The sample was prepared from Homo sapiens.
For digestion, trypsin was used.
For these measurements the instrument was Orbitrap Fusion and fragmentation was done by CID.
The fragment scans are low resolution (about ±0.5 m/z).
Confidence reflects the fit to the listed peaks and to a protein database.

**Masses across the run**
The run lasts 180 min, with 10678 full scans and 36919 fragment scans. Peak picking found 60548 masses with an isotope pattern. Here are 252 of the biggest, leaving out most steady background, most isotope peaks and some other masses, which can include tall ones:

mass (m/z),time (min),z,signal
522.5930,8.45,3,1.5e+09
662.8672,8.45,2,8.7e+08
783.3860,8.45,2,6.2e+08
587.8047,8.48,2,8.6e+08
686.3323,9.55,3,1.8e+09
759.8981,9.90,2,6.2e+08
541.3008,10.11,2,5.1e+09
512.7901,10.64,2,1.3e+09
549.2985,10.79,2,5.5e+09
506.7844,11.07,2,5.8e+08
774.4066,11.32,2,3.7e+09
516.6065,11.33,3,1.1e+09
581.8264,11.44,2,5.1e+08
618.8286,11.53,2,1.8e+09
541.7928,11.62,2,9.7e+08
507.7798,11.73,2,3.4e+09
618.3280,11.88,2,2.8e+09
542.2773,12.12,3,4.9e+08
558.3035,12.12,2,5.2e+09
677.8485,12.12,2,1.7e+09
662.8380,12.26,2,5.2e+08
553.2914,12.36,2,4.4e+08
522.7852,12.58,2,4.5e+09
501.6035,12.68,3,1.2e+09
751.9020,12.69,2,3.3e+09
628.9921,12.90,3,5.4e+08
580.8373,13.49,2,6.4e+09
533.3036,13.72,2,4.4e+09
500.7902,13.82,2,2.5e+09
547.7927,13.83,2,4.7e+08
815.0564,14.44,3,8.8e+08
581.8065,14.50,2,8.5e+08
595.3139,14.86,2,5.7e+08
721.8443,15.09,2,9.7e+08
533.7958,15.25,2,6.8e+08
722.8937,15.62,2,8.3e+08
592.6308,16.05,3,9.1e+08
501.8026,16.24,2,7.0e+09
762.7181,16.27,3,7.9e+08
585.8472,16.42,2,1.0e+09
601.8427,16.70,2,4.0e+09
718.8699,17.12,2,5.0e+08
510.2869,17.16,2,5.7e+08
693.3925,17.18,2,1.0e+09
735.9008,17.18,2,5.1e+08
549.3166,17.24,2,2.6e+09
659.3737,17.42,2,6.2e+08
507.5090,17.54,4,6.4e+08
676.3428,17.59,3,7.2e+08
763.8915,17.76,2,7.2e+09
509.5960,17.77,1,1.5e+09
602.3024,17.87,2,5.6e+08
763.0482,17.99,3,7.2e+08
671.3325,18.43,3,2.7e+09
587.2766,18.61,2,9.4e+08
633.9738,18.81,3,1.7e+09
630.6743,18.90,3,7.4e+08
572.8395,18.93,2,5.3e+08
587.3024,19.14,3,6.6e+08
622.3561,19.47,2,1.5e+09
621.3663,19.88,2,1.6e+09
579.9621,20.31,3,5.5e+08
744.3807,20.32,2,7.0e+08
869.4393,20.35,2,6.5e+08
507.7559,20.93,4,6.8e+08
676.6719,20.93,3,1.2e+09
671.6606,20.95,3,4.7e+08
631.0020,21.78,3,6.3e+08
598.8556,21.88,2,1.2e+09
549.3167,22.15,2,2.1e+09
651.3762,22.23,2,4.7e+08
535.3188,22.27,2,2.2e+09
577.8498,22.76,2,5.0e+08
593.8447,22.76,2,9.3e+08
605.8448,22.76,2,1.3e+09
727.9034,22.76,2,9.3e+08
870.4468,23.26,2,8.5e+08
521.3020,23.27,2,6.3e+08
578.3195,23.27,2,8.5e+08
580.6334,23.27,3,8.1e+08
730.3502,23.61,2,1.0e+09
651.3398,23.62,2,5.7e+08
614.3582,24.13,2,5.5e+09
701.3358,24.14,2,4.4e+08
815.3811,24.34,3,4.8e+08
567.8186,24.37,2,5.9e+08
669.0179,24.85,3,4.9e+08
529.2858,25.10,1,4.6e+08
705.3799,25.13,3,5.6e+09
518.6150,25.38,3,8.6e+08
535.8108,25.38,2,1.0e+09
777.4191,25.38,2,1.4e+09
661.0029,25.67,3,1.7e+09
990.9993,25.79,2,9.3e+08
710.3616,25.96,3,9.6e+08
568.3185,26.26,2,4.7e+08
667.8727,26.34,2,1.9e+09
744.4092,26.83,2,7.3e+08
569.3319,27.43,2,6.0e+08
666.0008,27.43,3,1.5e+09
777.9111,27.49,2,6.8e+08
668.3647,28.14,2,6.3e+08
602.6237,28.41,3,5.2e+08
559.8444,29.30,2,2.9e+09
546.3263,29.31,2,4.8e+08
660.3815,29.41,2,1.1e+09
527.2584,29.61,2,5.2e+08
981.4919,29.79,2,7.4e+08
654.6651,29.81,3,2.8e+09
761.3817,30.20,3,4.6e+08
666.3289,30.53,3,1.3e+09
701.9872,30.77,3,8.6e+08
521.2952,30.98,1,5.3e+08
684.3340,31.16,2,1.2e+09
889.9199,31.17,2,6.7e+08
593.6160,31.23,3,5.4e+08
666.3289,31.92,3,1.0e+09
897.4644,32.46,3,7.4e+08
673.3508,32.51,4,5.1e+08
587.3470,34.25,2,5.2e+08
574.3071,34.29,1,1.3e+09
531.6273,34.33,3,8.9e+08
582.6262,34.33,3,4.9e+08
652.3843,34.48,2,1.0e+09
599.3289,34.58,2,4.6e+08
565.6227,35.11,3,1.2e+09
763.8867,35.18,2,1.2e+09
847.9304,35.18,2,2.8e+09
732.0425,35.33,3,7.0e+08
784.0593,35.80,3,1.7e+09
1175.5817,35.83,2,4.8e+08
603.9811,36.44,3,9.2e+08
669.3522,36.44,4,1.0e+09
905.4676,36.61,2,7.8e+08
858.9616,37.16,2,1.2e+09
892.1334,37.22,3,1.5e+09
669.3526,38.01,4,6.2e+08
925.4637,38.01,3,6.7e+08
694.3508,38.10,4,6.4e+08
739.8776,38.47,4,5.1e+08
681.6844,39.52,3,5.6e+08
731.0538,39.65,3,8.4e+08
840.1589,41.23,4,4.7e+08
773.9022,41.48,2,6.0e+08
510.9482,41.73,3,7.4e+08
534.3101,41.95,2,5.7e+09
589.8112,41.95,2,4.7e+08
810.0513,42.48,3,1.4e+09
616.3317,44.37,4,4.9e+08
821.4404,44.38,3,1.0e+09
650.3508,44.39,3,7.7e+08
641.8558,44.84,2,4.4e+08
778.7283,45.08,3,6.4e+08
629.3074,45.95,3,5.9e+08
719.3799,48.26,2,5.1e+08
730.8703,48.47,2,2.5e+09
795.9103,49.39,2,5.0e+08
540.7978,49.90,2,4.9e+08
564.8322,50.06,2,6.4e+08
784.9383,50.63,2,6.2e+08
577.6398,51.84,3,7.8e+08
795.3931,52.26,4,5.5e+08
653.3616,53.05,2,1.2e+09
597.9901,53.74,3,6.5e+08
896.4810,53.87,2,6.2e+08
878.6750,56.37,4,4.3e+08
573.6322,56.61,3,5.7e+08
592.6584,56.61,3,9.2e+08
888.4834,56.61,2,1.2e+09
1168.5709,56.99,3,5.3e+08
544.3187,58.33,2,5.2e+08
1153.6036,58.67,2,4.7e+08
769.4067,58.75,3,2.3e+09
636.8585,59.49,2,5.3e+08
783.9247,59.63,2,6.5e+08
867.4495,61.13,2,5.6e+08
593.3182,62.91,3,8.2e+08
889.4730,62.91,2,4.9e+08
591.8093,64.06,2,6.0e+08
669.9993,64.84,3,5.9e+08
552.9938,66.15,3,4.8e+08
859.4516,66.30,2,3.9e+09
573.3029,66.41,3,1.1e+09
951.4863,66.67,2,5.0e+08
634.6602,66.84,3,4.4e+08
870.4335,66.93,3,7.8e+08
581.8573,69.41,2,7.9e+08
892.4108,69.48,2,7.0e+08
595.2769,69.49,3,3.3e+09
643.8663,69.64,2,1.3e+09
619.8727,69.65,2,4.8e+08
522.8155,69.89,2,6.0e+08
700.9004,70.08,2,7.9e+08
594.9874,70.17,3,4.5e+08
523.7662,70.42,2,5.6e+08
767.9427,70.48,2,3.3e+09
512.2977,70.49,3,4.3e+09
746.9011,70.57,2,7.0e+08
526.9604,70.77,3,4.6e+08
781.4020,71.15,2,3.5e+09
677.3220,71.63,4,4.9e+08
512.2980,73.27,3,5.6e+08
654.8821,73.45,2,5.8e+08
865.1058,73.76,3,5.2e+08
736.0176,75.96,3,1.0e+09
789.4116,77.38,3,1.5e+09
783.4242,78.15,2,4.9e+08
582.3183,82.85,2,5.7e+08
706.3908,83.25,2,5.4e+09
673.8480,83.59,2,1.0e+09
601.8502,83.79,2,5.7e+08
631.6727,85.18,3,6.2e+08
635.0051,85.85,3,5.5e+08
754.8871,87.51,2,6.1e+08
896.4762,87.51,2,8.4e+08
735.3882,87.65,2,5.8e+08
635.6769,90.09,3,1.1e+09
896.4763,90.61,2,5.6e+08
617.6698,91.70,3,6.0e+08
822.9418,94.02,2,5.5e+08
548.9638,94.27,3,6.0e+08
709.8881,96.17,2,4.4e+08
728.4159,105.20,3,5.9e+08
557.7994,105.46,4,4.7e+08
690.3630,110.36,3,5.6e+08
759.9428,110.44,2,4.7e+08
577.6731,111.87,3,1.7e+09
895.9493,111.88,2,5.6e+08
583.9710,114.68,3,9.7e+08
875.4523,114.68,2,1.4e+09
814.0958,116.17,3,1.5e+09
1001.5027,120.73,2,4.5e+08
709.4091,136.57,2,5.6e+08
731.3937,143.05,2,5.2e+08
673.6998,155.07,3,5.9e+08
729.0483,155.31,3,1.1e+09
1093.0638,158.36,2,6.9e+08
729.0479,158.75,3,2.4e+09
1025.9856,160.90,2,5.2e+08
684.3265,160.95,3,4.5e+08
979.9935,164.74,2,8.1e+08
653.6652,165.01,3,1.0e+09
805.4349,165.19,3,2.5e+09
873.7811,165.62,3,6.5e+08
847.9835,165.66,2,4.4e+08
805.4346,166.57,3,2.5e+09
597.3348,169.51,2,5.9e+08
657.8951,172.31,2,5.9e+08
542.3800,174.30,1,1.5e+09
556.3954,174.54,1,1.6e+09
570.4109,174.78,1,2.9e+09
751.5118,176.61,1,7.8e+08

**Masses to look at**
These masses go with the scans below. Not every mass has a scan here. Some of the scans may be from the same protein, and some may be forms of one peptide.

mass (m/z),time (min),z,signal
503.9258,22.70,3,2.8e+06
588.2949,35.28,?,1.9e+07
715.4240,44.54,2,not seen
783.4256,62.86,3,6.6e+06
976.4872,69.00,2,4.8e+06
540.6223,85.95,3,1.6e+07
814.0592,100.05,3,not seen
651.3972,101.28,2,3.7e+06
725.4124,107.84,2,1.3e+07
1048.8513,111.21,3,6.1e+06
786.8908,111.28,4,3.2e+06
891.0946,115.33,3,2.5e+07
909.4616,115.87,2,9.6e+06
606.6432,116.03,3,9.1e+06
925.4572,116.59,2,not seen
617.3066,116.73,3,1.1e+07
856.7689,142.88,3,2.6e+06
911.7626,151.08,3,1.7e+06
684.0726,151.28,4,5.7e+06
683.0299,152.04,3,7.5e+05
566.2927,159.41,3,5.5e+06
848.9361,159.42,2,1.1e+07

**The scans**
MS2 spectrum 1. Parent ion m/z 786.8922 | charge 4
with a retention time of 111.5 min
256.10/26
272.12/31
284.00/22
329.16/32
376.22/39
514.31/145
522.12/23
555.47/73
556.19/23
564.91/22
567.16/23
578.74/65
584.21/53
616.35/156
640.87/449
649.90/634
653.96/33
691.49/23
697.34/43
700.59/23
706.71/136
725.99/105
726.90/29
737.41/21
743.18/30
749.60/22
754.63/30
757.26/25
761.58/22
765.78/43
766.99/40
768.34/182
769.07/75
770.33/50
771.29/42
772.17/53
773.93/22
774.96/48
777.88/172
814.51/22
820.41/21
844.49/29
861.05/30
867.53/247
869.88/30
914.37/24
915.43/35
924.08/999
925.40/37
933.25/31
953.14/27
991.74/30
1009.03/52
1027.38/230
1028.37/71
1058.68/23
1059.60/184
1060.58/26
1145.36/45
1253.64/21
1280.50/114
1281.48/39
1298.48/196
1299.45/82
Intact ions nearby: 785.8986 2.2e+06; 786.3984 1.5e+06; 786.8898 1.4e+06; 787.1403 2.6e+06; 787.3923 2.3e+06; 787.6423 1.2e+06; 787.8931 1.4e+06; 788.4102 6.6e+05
Peak labels:
272.12: y2
329.16: y3
743.18: y7
914.37: y9
1027.38: y10
514.31: y10++
1298.48: y13
649.90: y13++
706.71: y14++
640.87: b11++
924.08: b17++
1059.60: b20++
725.99: b13++ or y15-H2O++
1280.50: b11 or y13-H2O
1028.37: y10 M+1
1299.45: y13 M+1
Interpretation: [TMT6plex]-GNSGEHGEIGLP[Oxidation]GLP[Oxidation]GLP[Oxidation]GTP[Oxidation]GNEGLDGPR
Probability correct: 75%
Source protein: Collagen alpha-3(IV) chain (COL4A3, Q01955), if the peptide is right

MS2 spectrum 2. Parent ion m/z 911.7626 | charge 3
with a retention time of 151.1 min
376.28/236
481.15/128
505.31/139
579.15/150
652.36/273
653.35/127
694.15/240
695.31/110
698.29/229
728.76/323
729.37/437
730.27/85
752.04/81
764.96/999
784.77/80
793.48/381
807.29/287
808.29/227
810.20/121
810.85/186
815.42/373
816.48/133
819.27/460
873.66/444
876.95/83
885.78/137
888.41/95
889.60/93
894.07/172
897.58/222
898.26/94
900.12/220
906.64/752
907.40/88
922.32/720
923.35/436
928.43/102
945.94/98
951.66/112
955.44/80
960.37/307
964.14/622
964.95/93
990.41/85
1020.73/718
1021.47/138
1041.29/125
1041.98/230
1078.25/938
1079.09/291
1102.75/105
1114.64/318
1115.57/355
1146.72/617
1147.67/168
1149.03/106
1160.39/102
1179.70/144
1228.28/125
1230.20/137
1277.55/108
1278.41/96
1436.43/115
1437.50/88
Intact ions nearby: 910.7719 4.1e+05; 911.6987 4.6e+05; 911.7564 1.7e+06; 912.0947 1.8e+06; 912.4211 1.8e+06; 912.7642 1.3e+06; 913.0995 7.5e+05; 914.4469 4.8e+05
Peak labels:
376.28: y1
505.31: y2
652.36: y3
815.42: y4
928.43: y5
1114.64: y6
729.37: y9++
793.48: y10++
906.64: y12++
964.14: y13++
1020.73: y14++
1078.25: y15++
1146.72: y16++
764.96: y16+++
1228.28: y17++
819.27: y17+++
873.66: y18+++
579.15: b4
694.15: b5
807.29: b6
922.32: b7
1277.55: b10
810.20: b13++
960.37: b15++
1041.29: b16++
1179.70: b18++
897.58: y12-H2O++
653.35: y3 M+1
695.31: b5 M+1
816.48: y4 M+1
923.35: b7 M+1
1278.41: b10 M+1
Interpretation: DYYHDLDPEEARDWLYFEK[TMT6plex]
Probability correct: 99%
Source protein: Heat shock 70 kDa protein 12B (HSPA12B, Q96MM6)

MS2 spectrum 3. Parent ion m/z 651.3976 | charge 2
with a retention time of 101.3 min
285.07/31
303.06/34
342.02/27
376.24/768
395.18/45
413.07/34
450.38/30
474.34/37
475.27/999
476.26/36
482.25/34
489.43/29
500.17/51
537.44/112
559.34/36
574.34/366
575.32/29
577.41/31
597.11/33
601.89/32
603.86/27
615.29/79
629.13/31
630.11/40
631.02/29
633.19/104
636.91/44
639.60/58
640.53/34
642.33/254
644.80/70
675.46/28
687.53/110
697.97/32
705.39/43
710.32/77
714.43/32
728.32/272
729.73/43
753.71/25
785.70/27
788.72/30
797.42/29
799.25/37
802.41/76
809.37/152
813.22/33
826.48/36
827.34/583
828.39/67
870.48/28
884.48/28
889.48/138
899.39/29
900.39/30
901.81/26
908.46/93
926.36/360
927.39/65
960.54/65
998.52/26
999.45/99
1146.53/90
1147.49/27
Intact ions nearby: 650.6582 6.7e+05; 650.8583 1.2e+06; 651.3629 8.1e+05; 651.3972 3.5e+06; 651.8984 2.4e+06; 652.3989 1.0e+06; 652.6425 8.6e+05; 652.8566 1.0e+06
Peak labels:
376.24: y1
475.27: y2
574.34: y3
687.53: y4
802.41: y5
889.48: y6
960.54: y7
537.44: y8++
500.17: b5
615.29: b6
728.32: b7
827.34: b8
926.36: b9
395.18: b4-H2O
482.25: b5-H2O
710.32: b7-H2O
809.37: b8-H2O
908.46: b9-H2O
642.33: precursor-H2O++
476.26: y2 M+1
575.32: y3 M+1
828.39: b8 M+1
927.39: b9 M+1
Interpretation: EVLASDLVVK[TMT6plex]
Probability correct: 99%
Source protein: NAD(P) transhydrogenase, mitochondrial (NNT, Q13423)

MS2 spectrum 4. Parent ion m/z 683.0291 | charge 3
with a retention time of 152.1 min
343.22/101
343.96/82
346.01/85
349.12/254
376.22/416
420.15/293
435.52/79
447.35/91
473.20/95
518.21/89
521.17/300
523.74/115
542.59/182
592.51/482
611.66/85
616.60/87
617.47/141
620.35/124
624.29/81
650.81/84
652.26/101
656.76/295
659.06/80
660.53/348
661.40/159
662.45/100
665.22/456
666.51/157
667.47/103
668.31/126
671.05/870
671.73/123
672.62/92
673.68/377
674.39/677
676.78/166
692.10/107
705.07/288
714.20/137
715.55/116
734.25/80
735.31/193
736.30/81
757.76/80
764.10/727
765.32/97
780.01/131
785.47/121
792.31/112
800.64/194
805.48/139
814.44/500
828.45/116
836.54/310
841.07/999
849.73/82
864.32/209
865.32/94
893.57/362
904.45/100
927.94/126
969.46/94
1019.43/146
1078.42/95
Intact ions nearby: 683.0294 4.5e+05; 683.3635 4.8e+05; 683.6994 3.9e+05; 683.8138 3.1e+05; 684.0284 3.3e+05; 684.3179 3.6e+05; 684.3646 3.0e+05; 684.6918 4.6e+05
Peak labels:
349.12: y3
420.15: y4
521.17: y5
620.35: y6
735.31: y7
864.32: y8
1078.42: y10
343.22: b1
435.52: b6++
969.46: b7
592.51: b9++
656.76: b10++
764.10: b12++
814.44: b13++
893.57: b15++
805.48: b13-H2O++
841.07: b14-H2O++
927.94: b16-H2O++
736.30: y7 M+1
865.32: y8 M+1
Interpretation: [TMT6plex]-IPSTLEVDVEDVTASSR
Probability correct: 90%
Source protein: Protein THEMIS2 (THEMIS2, Q5TEJ8)

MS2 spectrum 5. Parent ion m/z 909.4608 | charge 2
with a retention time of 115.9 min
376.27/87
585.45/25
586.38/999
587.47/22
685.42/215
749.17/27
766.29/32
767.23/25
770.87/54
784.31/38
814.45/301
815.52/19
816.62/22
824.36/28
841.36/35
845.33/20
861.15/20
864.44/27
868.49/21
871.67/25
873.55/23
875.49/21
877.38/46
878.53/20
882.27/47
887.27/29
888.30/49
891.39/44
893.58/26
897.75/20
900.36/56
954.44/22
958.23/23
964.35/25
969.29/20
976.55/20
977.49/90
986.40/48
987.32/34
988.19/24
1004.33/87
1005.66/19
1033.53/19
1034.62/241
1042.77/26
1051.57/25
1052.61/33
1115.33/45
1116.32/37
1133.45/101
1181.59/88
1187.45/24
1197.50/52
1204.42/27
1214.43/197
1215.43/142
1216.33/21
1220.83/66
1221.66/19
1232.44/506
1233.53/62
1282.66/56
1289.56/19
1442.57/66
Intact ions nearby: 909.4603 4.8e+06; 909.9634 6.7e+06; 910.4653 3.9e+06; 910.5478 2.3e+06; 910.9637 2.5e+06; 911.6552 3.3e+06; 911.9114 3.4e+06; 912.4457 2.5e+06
Peak labels:
376.27: y1
586.38: y3
685.42: y4
814.45: y5
977.49: y6
1034.62: y7
1181.59: y8
1282.66: y9
770.87: y11++
784.31: b6
841.36: b7
1004.33: b8
1133.45: b9
1232.44: b10
1442.57: b12
766.29: b6-H2O
986.40: b8-H2O
1115.33: b9-H2O
1214.43: b10-H2O
1204.42: a10
900.36: precursor-H2O++
587.47: y3 M+1
815.52: y5 M+1
1233.53: b10 M+1
Interpretation: YNEETFGYEVPIK[TMT6plex]
Probability correct: 99%
Source protein: Malectin (MLEC, Q14165)

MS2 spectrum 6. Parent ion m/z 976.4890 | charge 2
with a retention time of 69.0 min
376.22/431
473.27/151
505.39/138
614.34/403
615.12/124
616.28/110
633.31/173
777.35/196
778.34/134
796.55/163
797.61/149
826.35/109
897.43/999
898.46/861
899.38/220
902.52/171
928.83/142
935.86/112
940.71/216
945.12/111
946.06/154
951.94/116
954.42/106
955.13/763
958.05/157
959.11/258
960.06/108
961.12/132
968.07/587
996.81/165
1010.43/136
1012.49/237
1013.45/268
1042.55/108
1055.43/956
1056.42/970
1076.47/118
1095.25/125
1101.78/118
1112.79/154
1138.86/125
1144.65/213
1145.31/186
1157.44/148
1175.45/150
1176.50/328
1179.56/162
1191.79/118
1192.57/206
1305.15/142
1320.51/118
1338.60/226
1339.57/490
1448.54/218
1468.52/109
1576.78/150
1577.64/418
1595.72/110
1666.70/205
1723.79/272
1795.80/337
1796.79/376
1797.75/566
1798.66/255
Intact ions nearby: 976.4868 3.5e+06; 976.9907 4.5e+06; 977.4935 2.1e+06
Peak labels:
376.22: y1
505.39: y2
633.31: y3
796.55: y4
897.43: y5
1012.49: y6
1175.45: y7
1338.60: y8
614.34: b4
777.35: b5
1055.43: b7
1576.78: b11
Interpretation: [TMT6plex]-GPTEYYDTYQEK[TMT6plex]
Probability correct: 99%
Source protein: Collagen alpha-3(IV) chain (COL4A3, Q01955)

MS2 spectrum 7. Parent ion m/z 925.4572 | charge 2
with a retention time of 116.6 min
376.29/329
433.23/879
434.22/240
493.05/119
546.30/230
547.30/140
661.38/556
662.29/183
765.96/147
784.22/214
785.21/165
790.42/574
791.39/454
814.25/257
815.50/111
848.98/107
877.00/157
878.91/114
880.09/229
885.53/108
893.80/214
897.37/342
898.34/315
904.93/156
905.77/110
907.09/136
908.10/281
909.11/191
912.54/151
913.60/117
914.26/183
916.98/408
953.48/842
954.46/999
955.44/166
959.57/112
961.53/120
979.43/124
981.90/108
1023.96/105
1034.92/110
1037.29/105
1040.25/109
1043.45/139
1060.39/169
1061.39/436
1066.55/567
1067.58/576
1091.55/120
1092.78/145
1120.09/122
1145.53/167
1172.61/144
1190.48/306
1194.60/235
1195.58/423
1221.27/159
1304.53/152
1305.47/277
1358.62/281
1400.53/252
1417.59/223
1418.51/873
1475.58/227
Peak labels:
376.29: y1
433.23: y2
546.30: y3
661.38: y4
790.42: y5
953.48: y6
1066.55: y7
1194.60: y8
493.05: b4
784.22: b6
897.37: b7
1060.39: b8
1304.53: b10
1417.59: b11
1043.45: b8-NH3
1400.53: b11-NH3
434.22: y2 M+1
662.29: y4 M+1
Interpretation: FTDEYQLYEDIGK[TMT6plex]
Probability correct: 99%
Source protein: Calcium/calmodulin-dependent protein kinase type II subunit beta (CAMK2B, Q13554)

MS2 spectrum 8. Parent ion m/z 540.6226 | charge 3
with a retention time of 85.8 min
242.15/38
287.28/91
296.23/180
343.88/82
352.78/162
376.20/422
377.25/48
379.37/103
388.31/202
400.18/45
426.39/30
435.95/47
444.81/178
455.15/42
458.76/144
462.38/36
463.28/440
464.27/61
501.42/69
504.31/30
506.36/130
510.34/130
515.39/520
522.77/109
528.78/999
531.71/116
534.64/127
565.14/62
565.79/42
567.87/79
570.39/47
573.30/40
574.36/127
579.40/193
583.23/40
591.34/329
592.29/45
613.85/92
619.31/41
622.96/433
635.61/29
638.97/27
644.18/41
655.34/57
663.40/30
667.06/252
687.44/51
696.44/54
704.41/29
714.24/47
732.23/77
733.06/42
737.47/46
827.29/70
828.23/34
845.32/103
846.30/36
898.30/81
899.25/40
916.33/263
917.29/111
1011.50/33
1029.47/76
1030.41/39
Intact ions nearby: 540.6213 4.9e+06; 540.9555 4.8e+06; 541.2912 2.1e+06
Peak labels:
376.20: y1
463.28: y2
591.34: y3
296.23: y3++
704.41: y4
352.78: y4++
388.31: y5++
444.81: y6++
510.34: y7++
574.36: y8++
638.97: y9++
696.44: y10++
732.23: b6
845.32: b7
916.33: b8
458.76: b8++
1029.47: b9
515.39: b9++
579.40: b10++
622.96: b11++
455.15: b4-H2O
583.23: b5-H2O
714.24: b6-H2O
827.29: b7-H2O
506.36: b9-H2O++
613.85: b11-H2O++
534.64: precursor-H2O+++
377.25: y1 M+1
464.27: y2 M+1
592.29: y3 M+1
733.06: b6 M+1
828.23: b7-H2O M+1
846.30: b7 M+1
917.29: b8 M+1
1030.41: b9 M+1
Interpretation: EVDEQMLAIQSK[TMT6plex]
Probability correct: 99%
Source protein: Tubulin beta-3 chain (TUBB3, Q13509) (or a close relative)

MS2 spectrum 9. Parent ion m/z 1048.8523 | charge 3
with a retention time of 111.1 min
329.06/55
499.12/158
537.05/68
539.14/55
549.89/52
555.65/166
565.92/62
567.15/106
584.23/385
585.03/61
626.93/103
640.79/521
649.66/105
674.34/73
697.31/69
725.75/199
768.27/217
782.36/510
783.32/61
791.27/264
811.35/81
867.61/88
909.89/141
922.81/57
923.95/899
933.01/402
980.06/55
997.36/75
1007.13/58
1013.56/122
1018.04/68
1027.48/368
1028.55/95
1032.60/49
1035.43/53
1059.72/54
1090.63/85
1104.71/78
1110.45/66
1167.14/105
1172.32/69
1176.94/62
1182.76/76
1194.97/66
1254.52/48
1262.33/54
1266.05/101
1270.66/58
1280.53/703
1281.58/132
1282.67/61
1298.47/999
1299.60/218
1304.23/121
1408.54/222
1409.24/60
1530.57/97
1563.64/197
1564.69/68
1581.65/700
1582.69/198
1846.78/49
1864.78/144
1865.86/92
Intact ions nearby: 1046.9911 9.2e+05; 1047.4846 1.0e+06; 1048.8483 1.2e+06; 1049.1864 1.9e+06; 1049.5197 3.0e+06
Peak labels:
329.06: y3
1027.48: y10
1298.47: y13
649.66: y13++
1581.65: y16
791.27: y16++
1864.78: y19
933.01: y19++
1018.04: y21++
674.34: b5
811.35: b6
997.36: b8
499.12: b8++
555.65: b9++
584.23: b10++
1280.53: b11
640.79: b11++
782.36: b14++
923.95: b17++
1059.72: b20++
1266.05: b24++
1408.54: b27++
539.14: y5-H2O
725.75: b13++ or y15-H2O++
1563.64: b14 or y16-H2O
1028.55: y10 M+1
1281.58: b11 M+1
1299.60: y13 M+1
1582.69: y16 M+1
1865.86: y19 M+1
Interpretation: [TMT6plex]-GNSGEHGEIGLP[Oxidation]GLP[Oxidation]GLP[Oxidation]GTP[Oxidation]GNEGLDGPR
Probability correct: 75%
Source protein: Collagen alpha-3(IV) chain (COL4A3, Q01955), if the peptide is right

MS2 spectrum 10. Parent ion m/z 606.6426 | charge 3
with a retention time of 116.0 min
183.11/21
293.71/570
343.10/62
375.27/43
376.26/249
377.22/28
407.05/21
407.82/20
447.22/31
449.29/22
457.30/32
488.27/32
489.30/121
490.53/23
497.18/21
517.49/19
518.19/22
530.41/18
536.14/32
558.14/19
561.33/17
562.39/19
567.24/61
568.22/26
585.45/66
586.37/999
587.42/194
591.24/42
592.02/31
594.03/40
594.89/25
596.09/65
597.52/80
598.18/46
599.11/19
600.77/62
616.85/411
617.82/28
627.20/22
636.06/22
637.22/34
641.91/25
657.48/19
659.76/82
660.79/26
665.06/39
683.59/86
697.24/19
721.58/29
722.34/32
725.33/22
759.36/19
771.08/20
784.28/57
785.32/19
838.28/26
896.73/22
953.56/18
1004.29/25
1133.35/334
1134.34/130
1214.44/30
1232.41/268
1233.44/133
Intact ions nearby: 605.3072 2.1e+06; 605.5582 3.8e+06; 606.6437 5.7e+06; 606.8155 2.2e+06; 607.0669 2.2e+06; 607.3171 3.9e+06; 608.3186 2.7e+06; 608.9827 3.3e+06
The same neutral mass as scan 5, in a different charge state and at about the same time. The peaks in common include that scan's b6, b8, b9, b10, y1 and y3.
Peak labels:
376.26: y1
489.30: y2
586.37: y3
293.71: y3++
591.24: y8++
641.91: y9++
407.05: b3
536.14: b4
637.22: b5
784.28: b6
1004.29: b8
1133.35: b9
567.24: b9++
1232.41: b10
616.85: b10++
518.19: b4-H2O
1214.44: b10-H2O
377.22: y1 M+1
587.42: y3 M+1
785.32: b6 M+1
1134.34: b9 M+1
1233.44: b10 M+1
Interpretation: YNEETFGYEVPIK[TMT6plex]
Probability correct: 99%
Source protein: Malectin (MLEC, Q14165)

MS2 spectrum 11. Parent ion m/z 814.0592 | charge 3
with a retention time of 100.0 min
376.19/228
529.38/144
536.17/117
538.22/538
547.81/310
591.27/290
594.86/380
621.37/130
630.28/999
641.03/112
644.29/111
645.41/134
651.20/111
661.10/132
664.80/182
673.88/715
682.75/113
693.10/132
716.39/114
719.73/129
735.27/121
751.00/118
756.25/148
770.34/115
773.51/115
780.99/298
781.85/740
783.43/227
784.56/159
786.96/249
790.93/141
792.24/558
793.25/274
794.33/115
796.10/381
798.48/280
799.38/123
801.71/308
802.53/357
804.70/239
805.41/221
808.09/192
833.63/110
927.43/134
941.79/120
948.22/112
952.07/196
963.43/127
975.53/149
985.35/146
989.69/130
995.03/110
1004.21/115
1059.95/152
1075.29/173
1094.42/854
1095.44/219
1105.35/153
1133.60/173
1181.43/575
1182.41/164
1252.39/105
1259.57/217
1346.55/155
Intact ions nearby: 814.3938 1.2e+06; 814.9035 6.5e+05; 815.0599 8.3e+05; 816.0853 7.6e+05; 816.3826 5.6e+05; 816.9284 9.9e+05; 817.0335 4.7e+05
Peak labels:
693.10: y5
1094.42: y9
547.81: y9++
1181.43: y10
591.27: y10++
1252.39: y11
661.10: b5
1075.29: b10
538.22: b10++
594.86: b11++
1259.57: b12
630.28: b12++
1346.55: b13
673.88: b13++
751.00: b15++
1059.95: b20++
1133.60: b21++
621.37: b12-H2O++
664.80: b13-H2O++
808.09: precursor-H2O+++
1095.44: y9 M+1
1182.41: y10 M+1
Interpretation: [TMT6plex]-SAGSEGTGQALASPGSC[Carbamidomethyl]LEEFR
Probability correct: 90%
Source protein: Collagen alpha-3(IV) chain (COL4A3, Q01955)

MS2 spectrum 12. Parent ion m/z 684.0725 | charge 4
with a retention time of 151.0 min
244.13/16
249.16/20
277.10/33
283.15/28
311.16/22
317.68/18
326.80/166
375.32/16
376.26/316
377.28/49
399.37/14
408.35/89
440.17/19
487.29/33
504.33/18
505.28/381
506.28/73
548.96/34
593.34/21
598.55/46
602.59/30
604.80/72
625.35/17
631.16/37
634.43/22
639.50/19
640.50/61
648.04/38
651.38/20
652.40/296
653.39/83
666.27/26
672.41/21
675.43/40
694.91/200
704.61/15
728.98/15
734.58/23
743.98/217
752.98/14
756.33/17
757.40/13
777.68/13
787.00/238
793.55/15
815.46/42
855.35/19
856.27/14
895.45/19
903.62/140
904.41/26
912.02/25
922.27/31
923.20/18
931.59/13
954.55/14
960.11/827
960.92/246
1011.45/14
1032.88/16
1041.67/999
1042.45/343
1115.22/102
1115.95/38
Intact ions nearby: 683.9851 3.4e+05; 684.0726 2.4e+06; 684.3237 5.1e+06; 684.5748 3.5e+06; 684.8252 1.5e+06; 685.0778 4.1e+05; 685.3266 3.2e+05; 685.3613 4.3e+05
The same neutral mass as scan 2, in a different charge state and at about the same time. Recurring here: that scan's b7, b15++, b16++, y1, y2, y3 and y4.
Peak labels:
376.26: y1
505.28: y2
652.40: y3
326.80: y3++
815.46: y4
408.35: y4++
604.80: y12+++
922.27: b7
903.62: b14++
960.11: b15++
1041.67: b16++
694.91: b16+++
1115.22: b17++
787.00: b18+++
487.29: y2-H2O
743.98: b12-H2O++ or b17+++
377.28: y1 M+1
506.28: y2 M+1
653.39: y3 M+1
923.20: b7 M+1
Interpretation: DYYHDLDPEEARDWLYFEK[TMT6plex]
Probability correct: 99%
Source protein: Heat shock 70 kDa protein 12B (HSPA12B, Q96MM6)

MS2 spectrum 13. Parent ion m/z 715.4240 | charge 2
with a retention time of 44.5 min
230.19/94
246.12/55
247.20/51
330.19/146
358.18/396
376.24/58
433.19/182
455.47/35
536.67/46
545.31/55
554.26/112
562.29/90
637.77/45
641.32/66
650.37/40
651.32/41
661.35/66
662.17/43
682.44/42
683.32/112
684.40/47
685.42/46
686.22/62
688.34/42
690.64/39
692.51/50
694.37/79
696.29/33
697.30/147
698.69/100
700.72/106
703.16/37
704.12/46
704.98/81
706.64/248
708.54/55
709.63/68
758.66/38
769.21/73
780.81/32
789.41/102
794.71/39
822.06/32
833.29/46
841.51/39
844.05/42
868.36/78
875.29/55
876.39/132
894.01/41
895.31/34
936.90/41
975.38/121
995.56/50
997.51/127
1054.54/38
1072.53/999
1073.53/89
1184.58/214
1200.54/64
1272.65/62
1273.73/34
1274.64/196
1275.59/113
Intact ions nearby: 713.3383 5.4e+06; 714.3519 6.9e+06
Peak labels:
376.24: y1
433.19: y2
562.29: y3
661.35: y4
789.41: y6
876.39: y7
975.38: y8
1072.53: y9
358.18: b1
554.26: b3
641.32: b4
868.36: b7
997.51: b8
545.31: y3-NH3
330.19: a1
706.64: precursor-H2O++
1073.53: y9 M+1
Interpretation: [TMT6plex]-QPVSGAVEGK[TMT6plex]
Probability correct: 99%
Source protein: Caveolae-associated protein 2 (CAVIN2, O95810)

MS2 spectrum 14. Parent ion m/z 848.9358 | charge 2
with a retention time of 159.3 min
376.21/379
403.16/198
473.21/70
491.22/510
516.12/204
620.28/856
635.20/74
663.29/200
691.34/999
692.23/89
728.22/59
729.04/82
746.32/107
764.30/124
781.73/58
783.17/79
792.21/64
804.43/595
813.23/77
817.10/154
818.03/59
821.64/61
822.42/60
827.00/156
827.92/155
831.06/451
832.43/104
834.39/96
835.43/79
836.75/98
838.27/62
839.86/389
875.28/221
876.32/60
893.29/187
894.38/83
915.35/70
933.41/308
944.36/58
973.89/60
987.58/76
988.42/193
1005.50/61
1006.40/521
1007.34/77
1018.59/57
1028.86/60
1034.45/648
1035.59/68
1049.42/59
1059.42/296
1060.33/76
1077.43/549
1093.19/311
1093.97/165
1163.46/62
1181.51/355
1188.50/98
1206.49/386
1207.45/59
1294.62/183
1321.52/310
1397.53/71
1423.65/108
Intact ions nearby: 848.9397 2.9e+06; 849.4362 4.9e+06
Peak labels:
376.21: y1
491.22: y2
620.28: y3
691.34: y4
804.43: y5
933.41: y6
1034.45: y7
1181.51: y8
1294.62: y9
1423.65: y10
403.16: b3
516.12: b4
663.29: b5
764.30: b6
893.29: b7
1006.40: b8
1077.43: b9
1206.49: b10
1321.52: b11
473.21: y2-H2O
915.35: y6-H2O
1163.46: y8-H2O
746.32: b6-H2O
875.28: b7-H2O
988.42: b8-H2O
1059.42: b9-H2O
1188.50: b10-H2O
635.20: a5
1049.42: a9
839.86: precursor-H2O++
692.23: y4 M+1
894.38: b7 M+1
1007.34: b8 M+1
1035.59: y7 M+1
1060.33: b9-H2O M+1
1207.45: b10 M+1
Interpretation: C[Carbamidomethyl]LELFTELAEDK[TMT6plex]
Probability correct: 99%
Source protein: Heat shock protein HSP 90-alpha (HSP90AA1, P07900)

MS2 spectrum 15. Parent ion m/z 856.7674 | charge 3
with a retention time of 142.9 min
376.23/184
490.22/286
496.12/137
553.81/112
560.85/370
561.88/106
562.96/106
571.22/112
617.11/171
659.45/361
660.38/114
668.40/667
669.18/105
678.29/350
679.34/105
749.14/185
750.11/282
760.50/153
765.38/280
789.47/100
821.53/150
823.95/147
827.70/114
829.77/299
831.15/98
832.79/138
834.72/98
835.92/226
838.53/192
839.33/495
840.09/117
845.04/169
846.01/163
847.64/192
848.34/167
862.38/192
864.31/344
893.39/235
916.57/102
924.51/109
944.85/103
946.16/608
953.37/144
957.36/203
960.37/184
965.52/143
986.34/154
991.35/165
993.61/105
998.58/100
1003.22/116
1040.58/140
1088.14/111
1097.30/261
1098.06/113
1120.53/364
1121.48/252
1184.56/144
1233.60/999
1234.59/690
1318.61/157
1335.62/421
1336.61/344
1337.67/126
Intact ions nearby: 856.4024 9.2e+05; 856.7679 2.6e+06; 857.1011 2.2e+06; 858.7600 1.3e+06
Peak labels:
376.23: y1
490.22: y2
678.29: y4
765.38: y5
893.39: y6
1335.62: y10
668.40: y10++
789.47: y12++
862.38: b5
560.85: b7++
1233.60: b8
838.53: b12++
946.16: b14++
659.45: y10-H2O++
965.52: b15-H2O++
1088.14: b17-H2O++
1120.53: b7 or y17++
679.34: y4 M+1
1234.59: b8 M+1
1336.61: y10 M+1
Interpretation: [TMT6plex]-VEQYLEELPDTEQSGMNK[TMT6plex]
Probability correct: 99%
Source protein: DENN domain-containing protein 2B (DENND2B, P78524)

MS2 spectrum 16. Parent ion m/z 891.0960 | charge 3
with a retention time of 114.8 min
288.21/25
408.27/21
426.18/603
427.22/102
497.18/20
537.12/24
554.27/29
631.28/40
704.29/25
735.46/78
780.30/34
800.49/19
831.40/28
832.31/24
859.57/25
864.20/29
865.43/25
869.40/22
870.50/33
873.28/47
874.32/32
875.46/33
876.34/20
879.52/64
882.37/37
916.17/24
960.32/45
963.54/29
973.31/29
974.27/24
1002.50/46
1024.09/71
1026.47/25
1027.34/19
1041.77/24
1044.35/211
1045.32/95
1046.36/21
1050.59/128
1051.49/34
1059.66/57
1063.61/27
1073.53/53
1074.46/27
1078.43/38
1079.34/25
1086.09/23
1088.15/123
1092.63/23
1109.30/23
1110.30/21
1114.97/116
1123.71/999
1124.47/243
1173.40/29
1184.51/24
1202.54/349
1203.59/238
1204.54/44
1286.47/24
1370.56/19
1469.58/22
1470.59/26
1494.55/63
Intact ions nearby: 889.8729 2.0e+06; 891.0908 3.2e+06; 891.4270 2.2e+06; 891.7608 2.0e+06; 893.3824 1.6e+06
Peak labels:
426.18: y4
497.18: y5
554.27: y6
1026.47: y11
1469.58: y15
735.46: y15++
631.28: b4
831.40: b6
960.32: b7
1073.53: b8
1202.54: b9
1024.09: b17++
1088.15: b19++
1123.71: b20++
408.27: y4-H2O
1184.51: b9-H2O
1050.59: b18-H2O++
1114.97: b20-H2O++ or b20-NH3++
427.22: y4 M+1
1027.34: y11 M+1
1074.46: b8 M+1
1203.59: b9 M+1
Interpretation: [TMT6plex]-C[Carbamidomethyl]GALSLELEPADC[Carbamidomethyl]GQDTAGAPPGR
Probability correct: 90%
Source protein: Heat shock 70 kDa protein 12B (HSPA12B, Q96MM6)

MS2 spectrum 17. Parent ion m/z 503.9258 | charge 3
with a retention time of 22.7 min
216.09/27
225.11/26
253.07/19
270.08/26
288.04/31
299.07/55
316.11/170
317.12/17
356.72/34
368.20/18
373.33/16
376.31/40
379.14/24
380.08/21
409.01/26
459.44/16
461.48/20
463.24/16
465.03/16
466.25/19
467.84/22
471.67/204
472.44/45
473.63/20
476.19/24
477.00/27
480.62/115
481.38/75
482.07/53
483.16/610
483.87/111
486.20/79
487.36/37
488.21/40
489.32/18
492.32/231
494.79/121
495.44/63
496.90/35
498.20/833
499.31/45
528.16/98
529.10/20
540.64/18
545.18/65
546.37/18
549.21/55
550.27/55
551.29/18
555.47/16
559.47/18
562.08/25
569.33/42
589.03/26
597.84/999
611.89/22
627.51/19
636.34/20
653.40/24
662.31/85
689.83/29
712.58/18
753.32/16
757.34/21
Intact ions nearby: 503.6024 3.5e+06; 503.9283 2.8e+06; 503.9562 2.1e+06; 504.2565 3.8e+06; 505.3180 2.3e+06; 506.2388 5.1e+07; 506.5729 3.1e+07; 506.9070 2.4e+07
Peak labels:
376.31: y1
483.16: y7++
569.33: y9++
597.84: y10++
662.31: y11++
316.11: b2
545.18: b5
528.16: b5-NH3
494.79: b10-H2O++
288.04: a2
498.20: precursor-H2O+++
529.10: b5-NH3 M+1
546.37: b5 M+1
Interpretation: WEGGDPGVAHQK[TMT6plex]
Probability correct: 99%
Source protein: Heat shock 70 kDa protein 12B (HSPA12B, Q96MM6)

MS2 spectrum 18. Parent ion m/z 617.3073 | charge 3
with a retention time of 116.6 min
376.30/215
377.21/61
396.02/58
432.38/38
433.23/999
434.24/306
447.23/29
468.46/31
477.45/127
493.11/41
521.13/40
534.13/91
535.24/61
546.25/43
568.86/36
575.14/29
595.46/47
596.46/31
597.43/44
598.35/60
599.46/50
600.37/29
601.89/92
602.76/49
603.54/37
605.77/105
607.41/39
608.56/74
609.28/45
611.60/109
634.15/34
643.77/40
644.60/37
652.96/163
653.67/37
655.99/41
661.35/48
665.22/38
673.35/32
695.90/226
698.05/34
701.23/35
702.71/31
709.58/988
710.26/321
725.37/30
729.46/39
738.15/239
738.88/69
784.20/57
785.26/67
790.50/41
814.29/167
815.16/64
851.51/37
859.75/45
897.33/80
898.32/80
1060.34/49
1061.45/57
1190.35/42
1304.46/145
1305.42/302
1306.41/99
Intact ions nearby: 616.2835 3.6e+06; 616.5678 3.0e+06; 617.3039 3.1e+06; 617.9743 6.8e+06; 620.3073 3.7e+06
Same neutral mass as scan 7, in a different charge state and at about the same time. Recurring here: that scan's b7, b8, b10, y1, y2, y3, y4 and y5.
Peak labels:
376.30: y1
433.23: y2
546.25: y3
661.35: y4
790.50: y5
477.45: y6++
534.13: y7++
493.11: b4
784.20: b6
897.33: b7
1060.34: b8
1304.46: b10
652.96: b10++
709.58: b11++
738.15: b12++
611.60: precursor-H2O+++
377.21: y1 M+1
434.24: y2 M+1
Interpretation: FTDEYQLYEDIGK[TMT6plex]
Probability correct: 99%
Source protein: Calcium/calmodulin-dependent protein kinase type II subunit beta (CAMK2B, Q13554)

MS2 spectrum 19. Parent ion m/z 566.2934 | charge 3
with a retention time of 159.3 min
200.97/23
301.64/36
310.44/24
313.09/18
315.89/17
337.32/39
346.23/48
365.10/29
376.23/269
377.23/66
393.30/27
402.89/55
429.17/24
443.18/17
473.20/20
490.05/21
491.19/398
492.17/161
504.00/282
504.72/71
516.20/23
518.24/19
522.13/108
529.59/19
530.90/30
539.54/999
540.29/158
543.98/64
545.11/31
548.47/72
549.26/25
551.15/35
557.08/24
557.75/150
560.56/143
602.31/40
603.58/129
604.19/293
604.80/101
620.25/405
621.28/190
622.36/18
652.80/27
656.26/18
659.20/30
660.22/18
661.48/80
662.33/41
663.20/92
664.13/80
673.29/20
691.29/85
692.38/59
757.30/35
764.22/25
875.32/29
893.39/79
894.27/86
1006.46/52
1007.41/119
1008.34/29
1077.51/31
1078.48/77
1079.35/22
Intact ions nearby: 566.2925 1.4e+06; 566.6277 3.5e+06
The same neutral mass as scan 14, at another charge and at about the same time. Shared peaks include that scan's b6, b7, b8, b9, y1, y2, y3 and y4.
Peak labels:
376.23: y1
491.19: y2
620.25: y3
691.29: y4
346.23: y4++
516.20: b4
663.20: b5
764.22: b6
893.39: b7
1006.46: b8
504.00: b8++
1077.51: b9
539.54: b9++
604.19: b10++
661.48: b11++
602.31: y3-H2O
673.29: y4-H2O
875.32: b7-H2O
560.56: precursor-H2O+++
377.23: y1 M+1
492.17: y2 M+1
621.28: y3 M+1
Interpretation: C[Carbamidomethyl]LELFTELAEDK[TMT6plex]
Probability correct: 99%
Source protein: Heat shock protein HSP 90-alpha (HSP90AA1, P07900)

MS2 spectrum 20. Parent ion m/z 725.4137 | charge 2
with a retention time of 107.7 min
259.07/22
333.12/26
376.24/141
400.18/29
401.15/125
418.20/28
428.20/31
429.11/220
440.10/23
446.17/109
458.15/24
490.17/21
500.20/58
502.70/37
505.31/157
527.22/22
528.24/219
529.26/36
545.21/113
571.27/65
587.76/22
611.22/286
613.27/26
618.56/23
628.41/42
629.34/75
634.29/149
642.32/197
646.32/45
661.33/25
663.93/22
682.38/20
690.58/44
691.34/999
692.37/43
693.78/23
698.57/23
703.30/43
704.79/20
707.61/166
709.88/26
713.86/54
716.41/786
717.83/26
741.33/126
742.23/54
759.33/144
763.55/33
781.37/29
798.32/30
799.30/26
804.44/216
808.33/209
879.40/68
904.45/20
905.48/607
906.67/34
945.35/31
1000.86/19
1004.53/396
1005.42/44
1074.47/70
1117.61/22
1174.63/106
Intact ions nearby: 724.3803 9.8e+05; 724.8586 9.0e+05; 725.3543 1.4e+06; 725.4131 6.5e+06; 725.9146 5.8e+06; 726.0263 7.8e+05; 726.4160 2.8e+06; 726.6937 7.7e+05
Peak labels:
376.24: y1
505.31: y2
634.29: y3
691.34: y4
804.44: y5
905.48: y6
1004.53: y7
502.70: y7++
1117.61: y8
1174.63: y9
587.76: y9++
661.33: y10++
333.12: b3
446.17: b4
545.21: b5
646.32: b6
759.33: b7
945.35: b9
1074.47: b10
259.07: b2-NH3
428.20: b4-H2O
429.11: b4-NH3
527.22: b5-H2O
528.24: b5-NH3
629.34: b6-NH3
741.33: b7-H2O
798.32: b8-H2O
418.20: a4
716.41: precursor-H2O++
529.26: b5-NH3 M+1
692.37: y4 M+1
742.23: b7-H2O M+1
906.67: y6 M+1
1005.42: y7 M+1
Interpretation: QFGIVTIGEEK[TMT6plex]
Probability correct: 99%
Source protein: Neuronal membrane glycoprotein M6-a (GPM6A, P51674)

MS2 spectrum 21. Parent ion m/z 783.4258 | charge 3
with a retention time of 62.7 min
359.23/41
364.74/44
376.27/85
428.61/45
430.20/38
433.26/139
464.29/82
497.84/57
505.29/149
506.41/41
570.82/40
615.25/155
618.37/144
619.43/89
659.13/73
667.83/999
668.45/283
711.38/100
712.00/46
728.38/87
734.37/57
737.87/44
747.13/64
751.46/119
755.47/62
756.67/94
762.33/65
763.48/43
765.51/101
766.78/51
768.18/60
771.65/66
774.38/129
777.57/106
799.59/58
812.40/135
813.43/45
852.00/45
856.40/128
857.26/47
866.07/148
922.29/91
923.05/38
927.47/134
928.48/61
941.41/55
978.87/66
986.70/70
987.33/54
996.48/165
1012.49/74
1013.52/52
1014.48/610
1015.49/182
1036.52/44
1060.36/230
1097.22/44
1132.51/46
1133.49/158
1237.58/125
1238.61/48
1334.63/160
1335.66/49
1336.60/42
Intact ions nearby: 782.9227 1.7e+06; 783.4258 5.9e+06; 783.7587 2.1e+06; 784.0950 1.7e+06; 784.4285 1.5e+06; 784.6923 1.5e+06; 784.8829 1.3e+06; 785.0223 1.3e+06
Peak labels:
376.27: y1
505.29: y2
618.37: y3
755.47: y4
812.40: y5
941.41: y6
1012.49: y7
570.82: y9++
1237.58: y10
1334.63: y11
667.83: y11++
430.20: b2
615.25: b4
728.38: b5
856.40: b6
927.47: b7
464.29: b7++
1014.48: b8
866.07: b16++
359.23: y1-NH3
737.87: y13-H2O++
996.48: b8-H2O
711.38: y12++ or b5-NH3
922.29: b17++ or y16-H2O++
777.57: precursor-H2O+++
506.41: y2 M+1
813.43: y5 M+1
857.26: b6 M+1
928.48: b7 M+1
1013.52: y7 M+1
1015.49: b8 M+1
1238.61: y10 M+1
1335.66: y11 M+1
Interpretation: [TMT6plex]-AEGQLQASPPGAAEGHLEK[TMT6plex]
Probability correct: 99%
Source protein: Isoform 2 of NADH dehydrogenase [ubiquinone] flavoprotein 3, mitochondrial (NDUFV3, P56181-2)

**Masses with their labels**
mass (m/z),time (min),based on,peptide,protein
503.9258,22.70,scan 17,WEGGDPGVAHQK[TMT6plex],HSPA12B
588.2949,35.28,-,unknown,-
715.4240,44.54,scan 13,[TMT6plex]-QPVSGAVEGK[TMT6plex],CAVIN2
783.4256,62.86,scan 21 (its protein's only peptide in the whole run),[TMT6plex]-AEGQLQASPPGAAEGHLEK[TMT6plex],NDUFV3 (rests on one peptide)
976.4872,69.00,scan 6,[TMT6plex]-GPTEYYDTYQEK[TMT6plex],COL4A3
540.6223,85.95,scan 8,EVDEQMLAIQSK[TMT6plex],TUBB3 (or a close relative)
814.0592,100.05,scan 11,[TMT6plex]-SAGSEGTGQALASPGSC[Carbamidomethyl]LEEFR,COL4A3
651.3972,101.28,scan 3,EVLASDLVVK[TMT6plex],NNT
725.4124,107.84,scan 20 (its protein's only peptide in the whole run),QFGIVTIGEEK[TMT6plex],GPM6A (rests on one peptide)
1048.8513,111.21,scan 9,[TMT6plex]-GNSGEHGEIGLP[Oxidation]GLP[Oxidation]GLP[Oxidation]GTP[Oxidation]GNEGLDGPR (uncertain),"COL4A3, if the peptide is right"
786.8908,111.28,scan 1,[TMT6plex]-GNSGEHGEIGLP[Oxidation]GLP[Oxidation]GLP[Oxidation]GTP[Oxidation]GNEGLDGPR (uncertain),"COL4A3, if the peptide is right"
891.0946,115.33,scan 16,[TMT6plex]-C[Carbamidomethyl]GALSLELEPADC[Carbamidomethyl]GQDTAGAPPGR,HSPA12B
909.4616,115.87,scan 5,YNEETFGYEVPIK[TMT6plex],MLEC
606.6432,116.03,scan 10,YNEETFGYEVPIK[TMT6plex],MLEC
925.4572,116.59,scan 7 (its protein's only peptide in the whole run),FTDEYQLYEDIGK[TMT6plex],CAMK2B (rests on one peptide)
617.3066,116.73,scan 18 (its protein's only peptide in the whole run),FTDEYQLYEDIGK[TMT6plex],CAMK2B (rests on one peptide)
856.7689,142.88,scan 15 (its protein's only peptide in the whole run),[TMT6plex]-VEQYLEELPDTEQSGMNK[TMT6plex],DENND2B (rests on one peptide)
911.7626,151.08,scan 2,DYYHDLDPEEARDWLYFEK[TMT6plex],HSPA12B
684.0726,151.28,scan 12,DYYHDLDPEEARDWLYFEK[TMT6plex],HSPA12B
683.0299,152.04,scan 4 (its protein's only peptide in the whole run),[TMT6plex]-IPSTLEVDVEDVTASSR,THEMIS2 (rests on one peptide)
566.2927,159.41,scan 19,C[Carbamidomethyl]LELFTELAEDK[TMT6plex],HSP90AA1
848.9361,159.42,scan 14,C[Carbamidomethyl]LELFTELAEDK[TMT6plex],HSP90AA1

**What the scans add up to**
- Scans 2, 12, 16 and 17: 3 peptides of Heat shock 70 kDa protein 12B (HSPA12B, Q96MM6). These scans cover residues 91-102, 124-142 and 627-650 of its 686 residues.
- Scans 6 and 11: 2 peptides of Collagen alpha-3(IV) chain (COL4A3, Q01955). These scans cover residues 342-353 and 1588-1609 of its 1670 residues. Scans 1 and 9 may belong here too.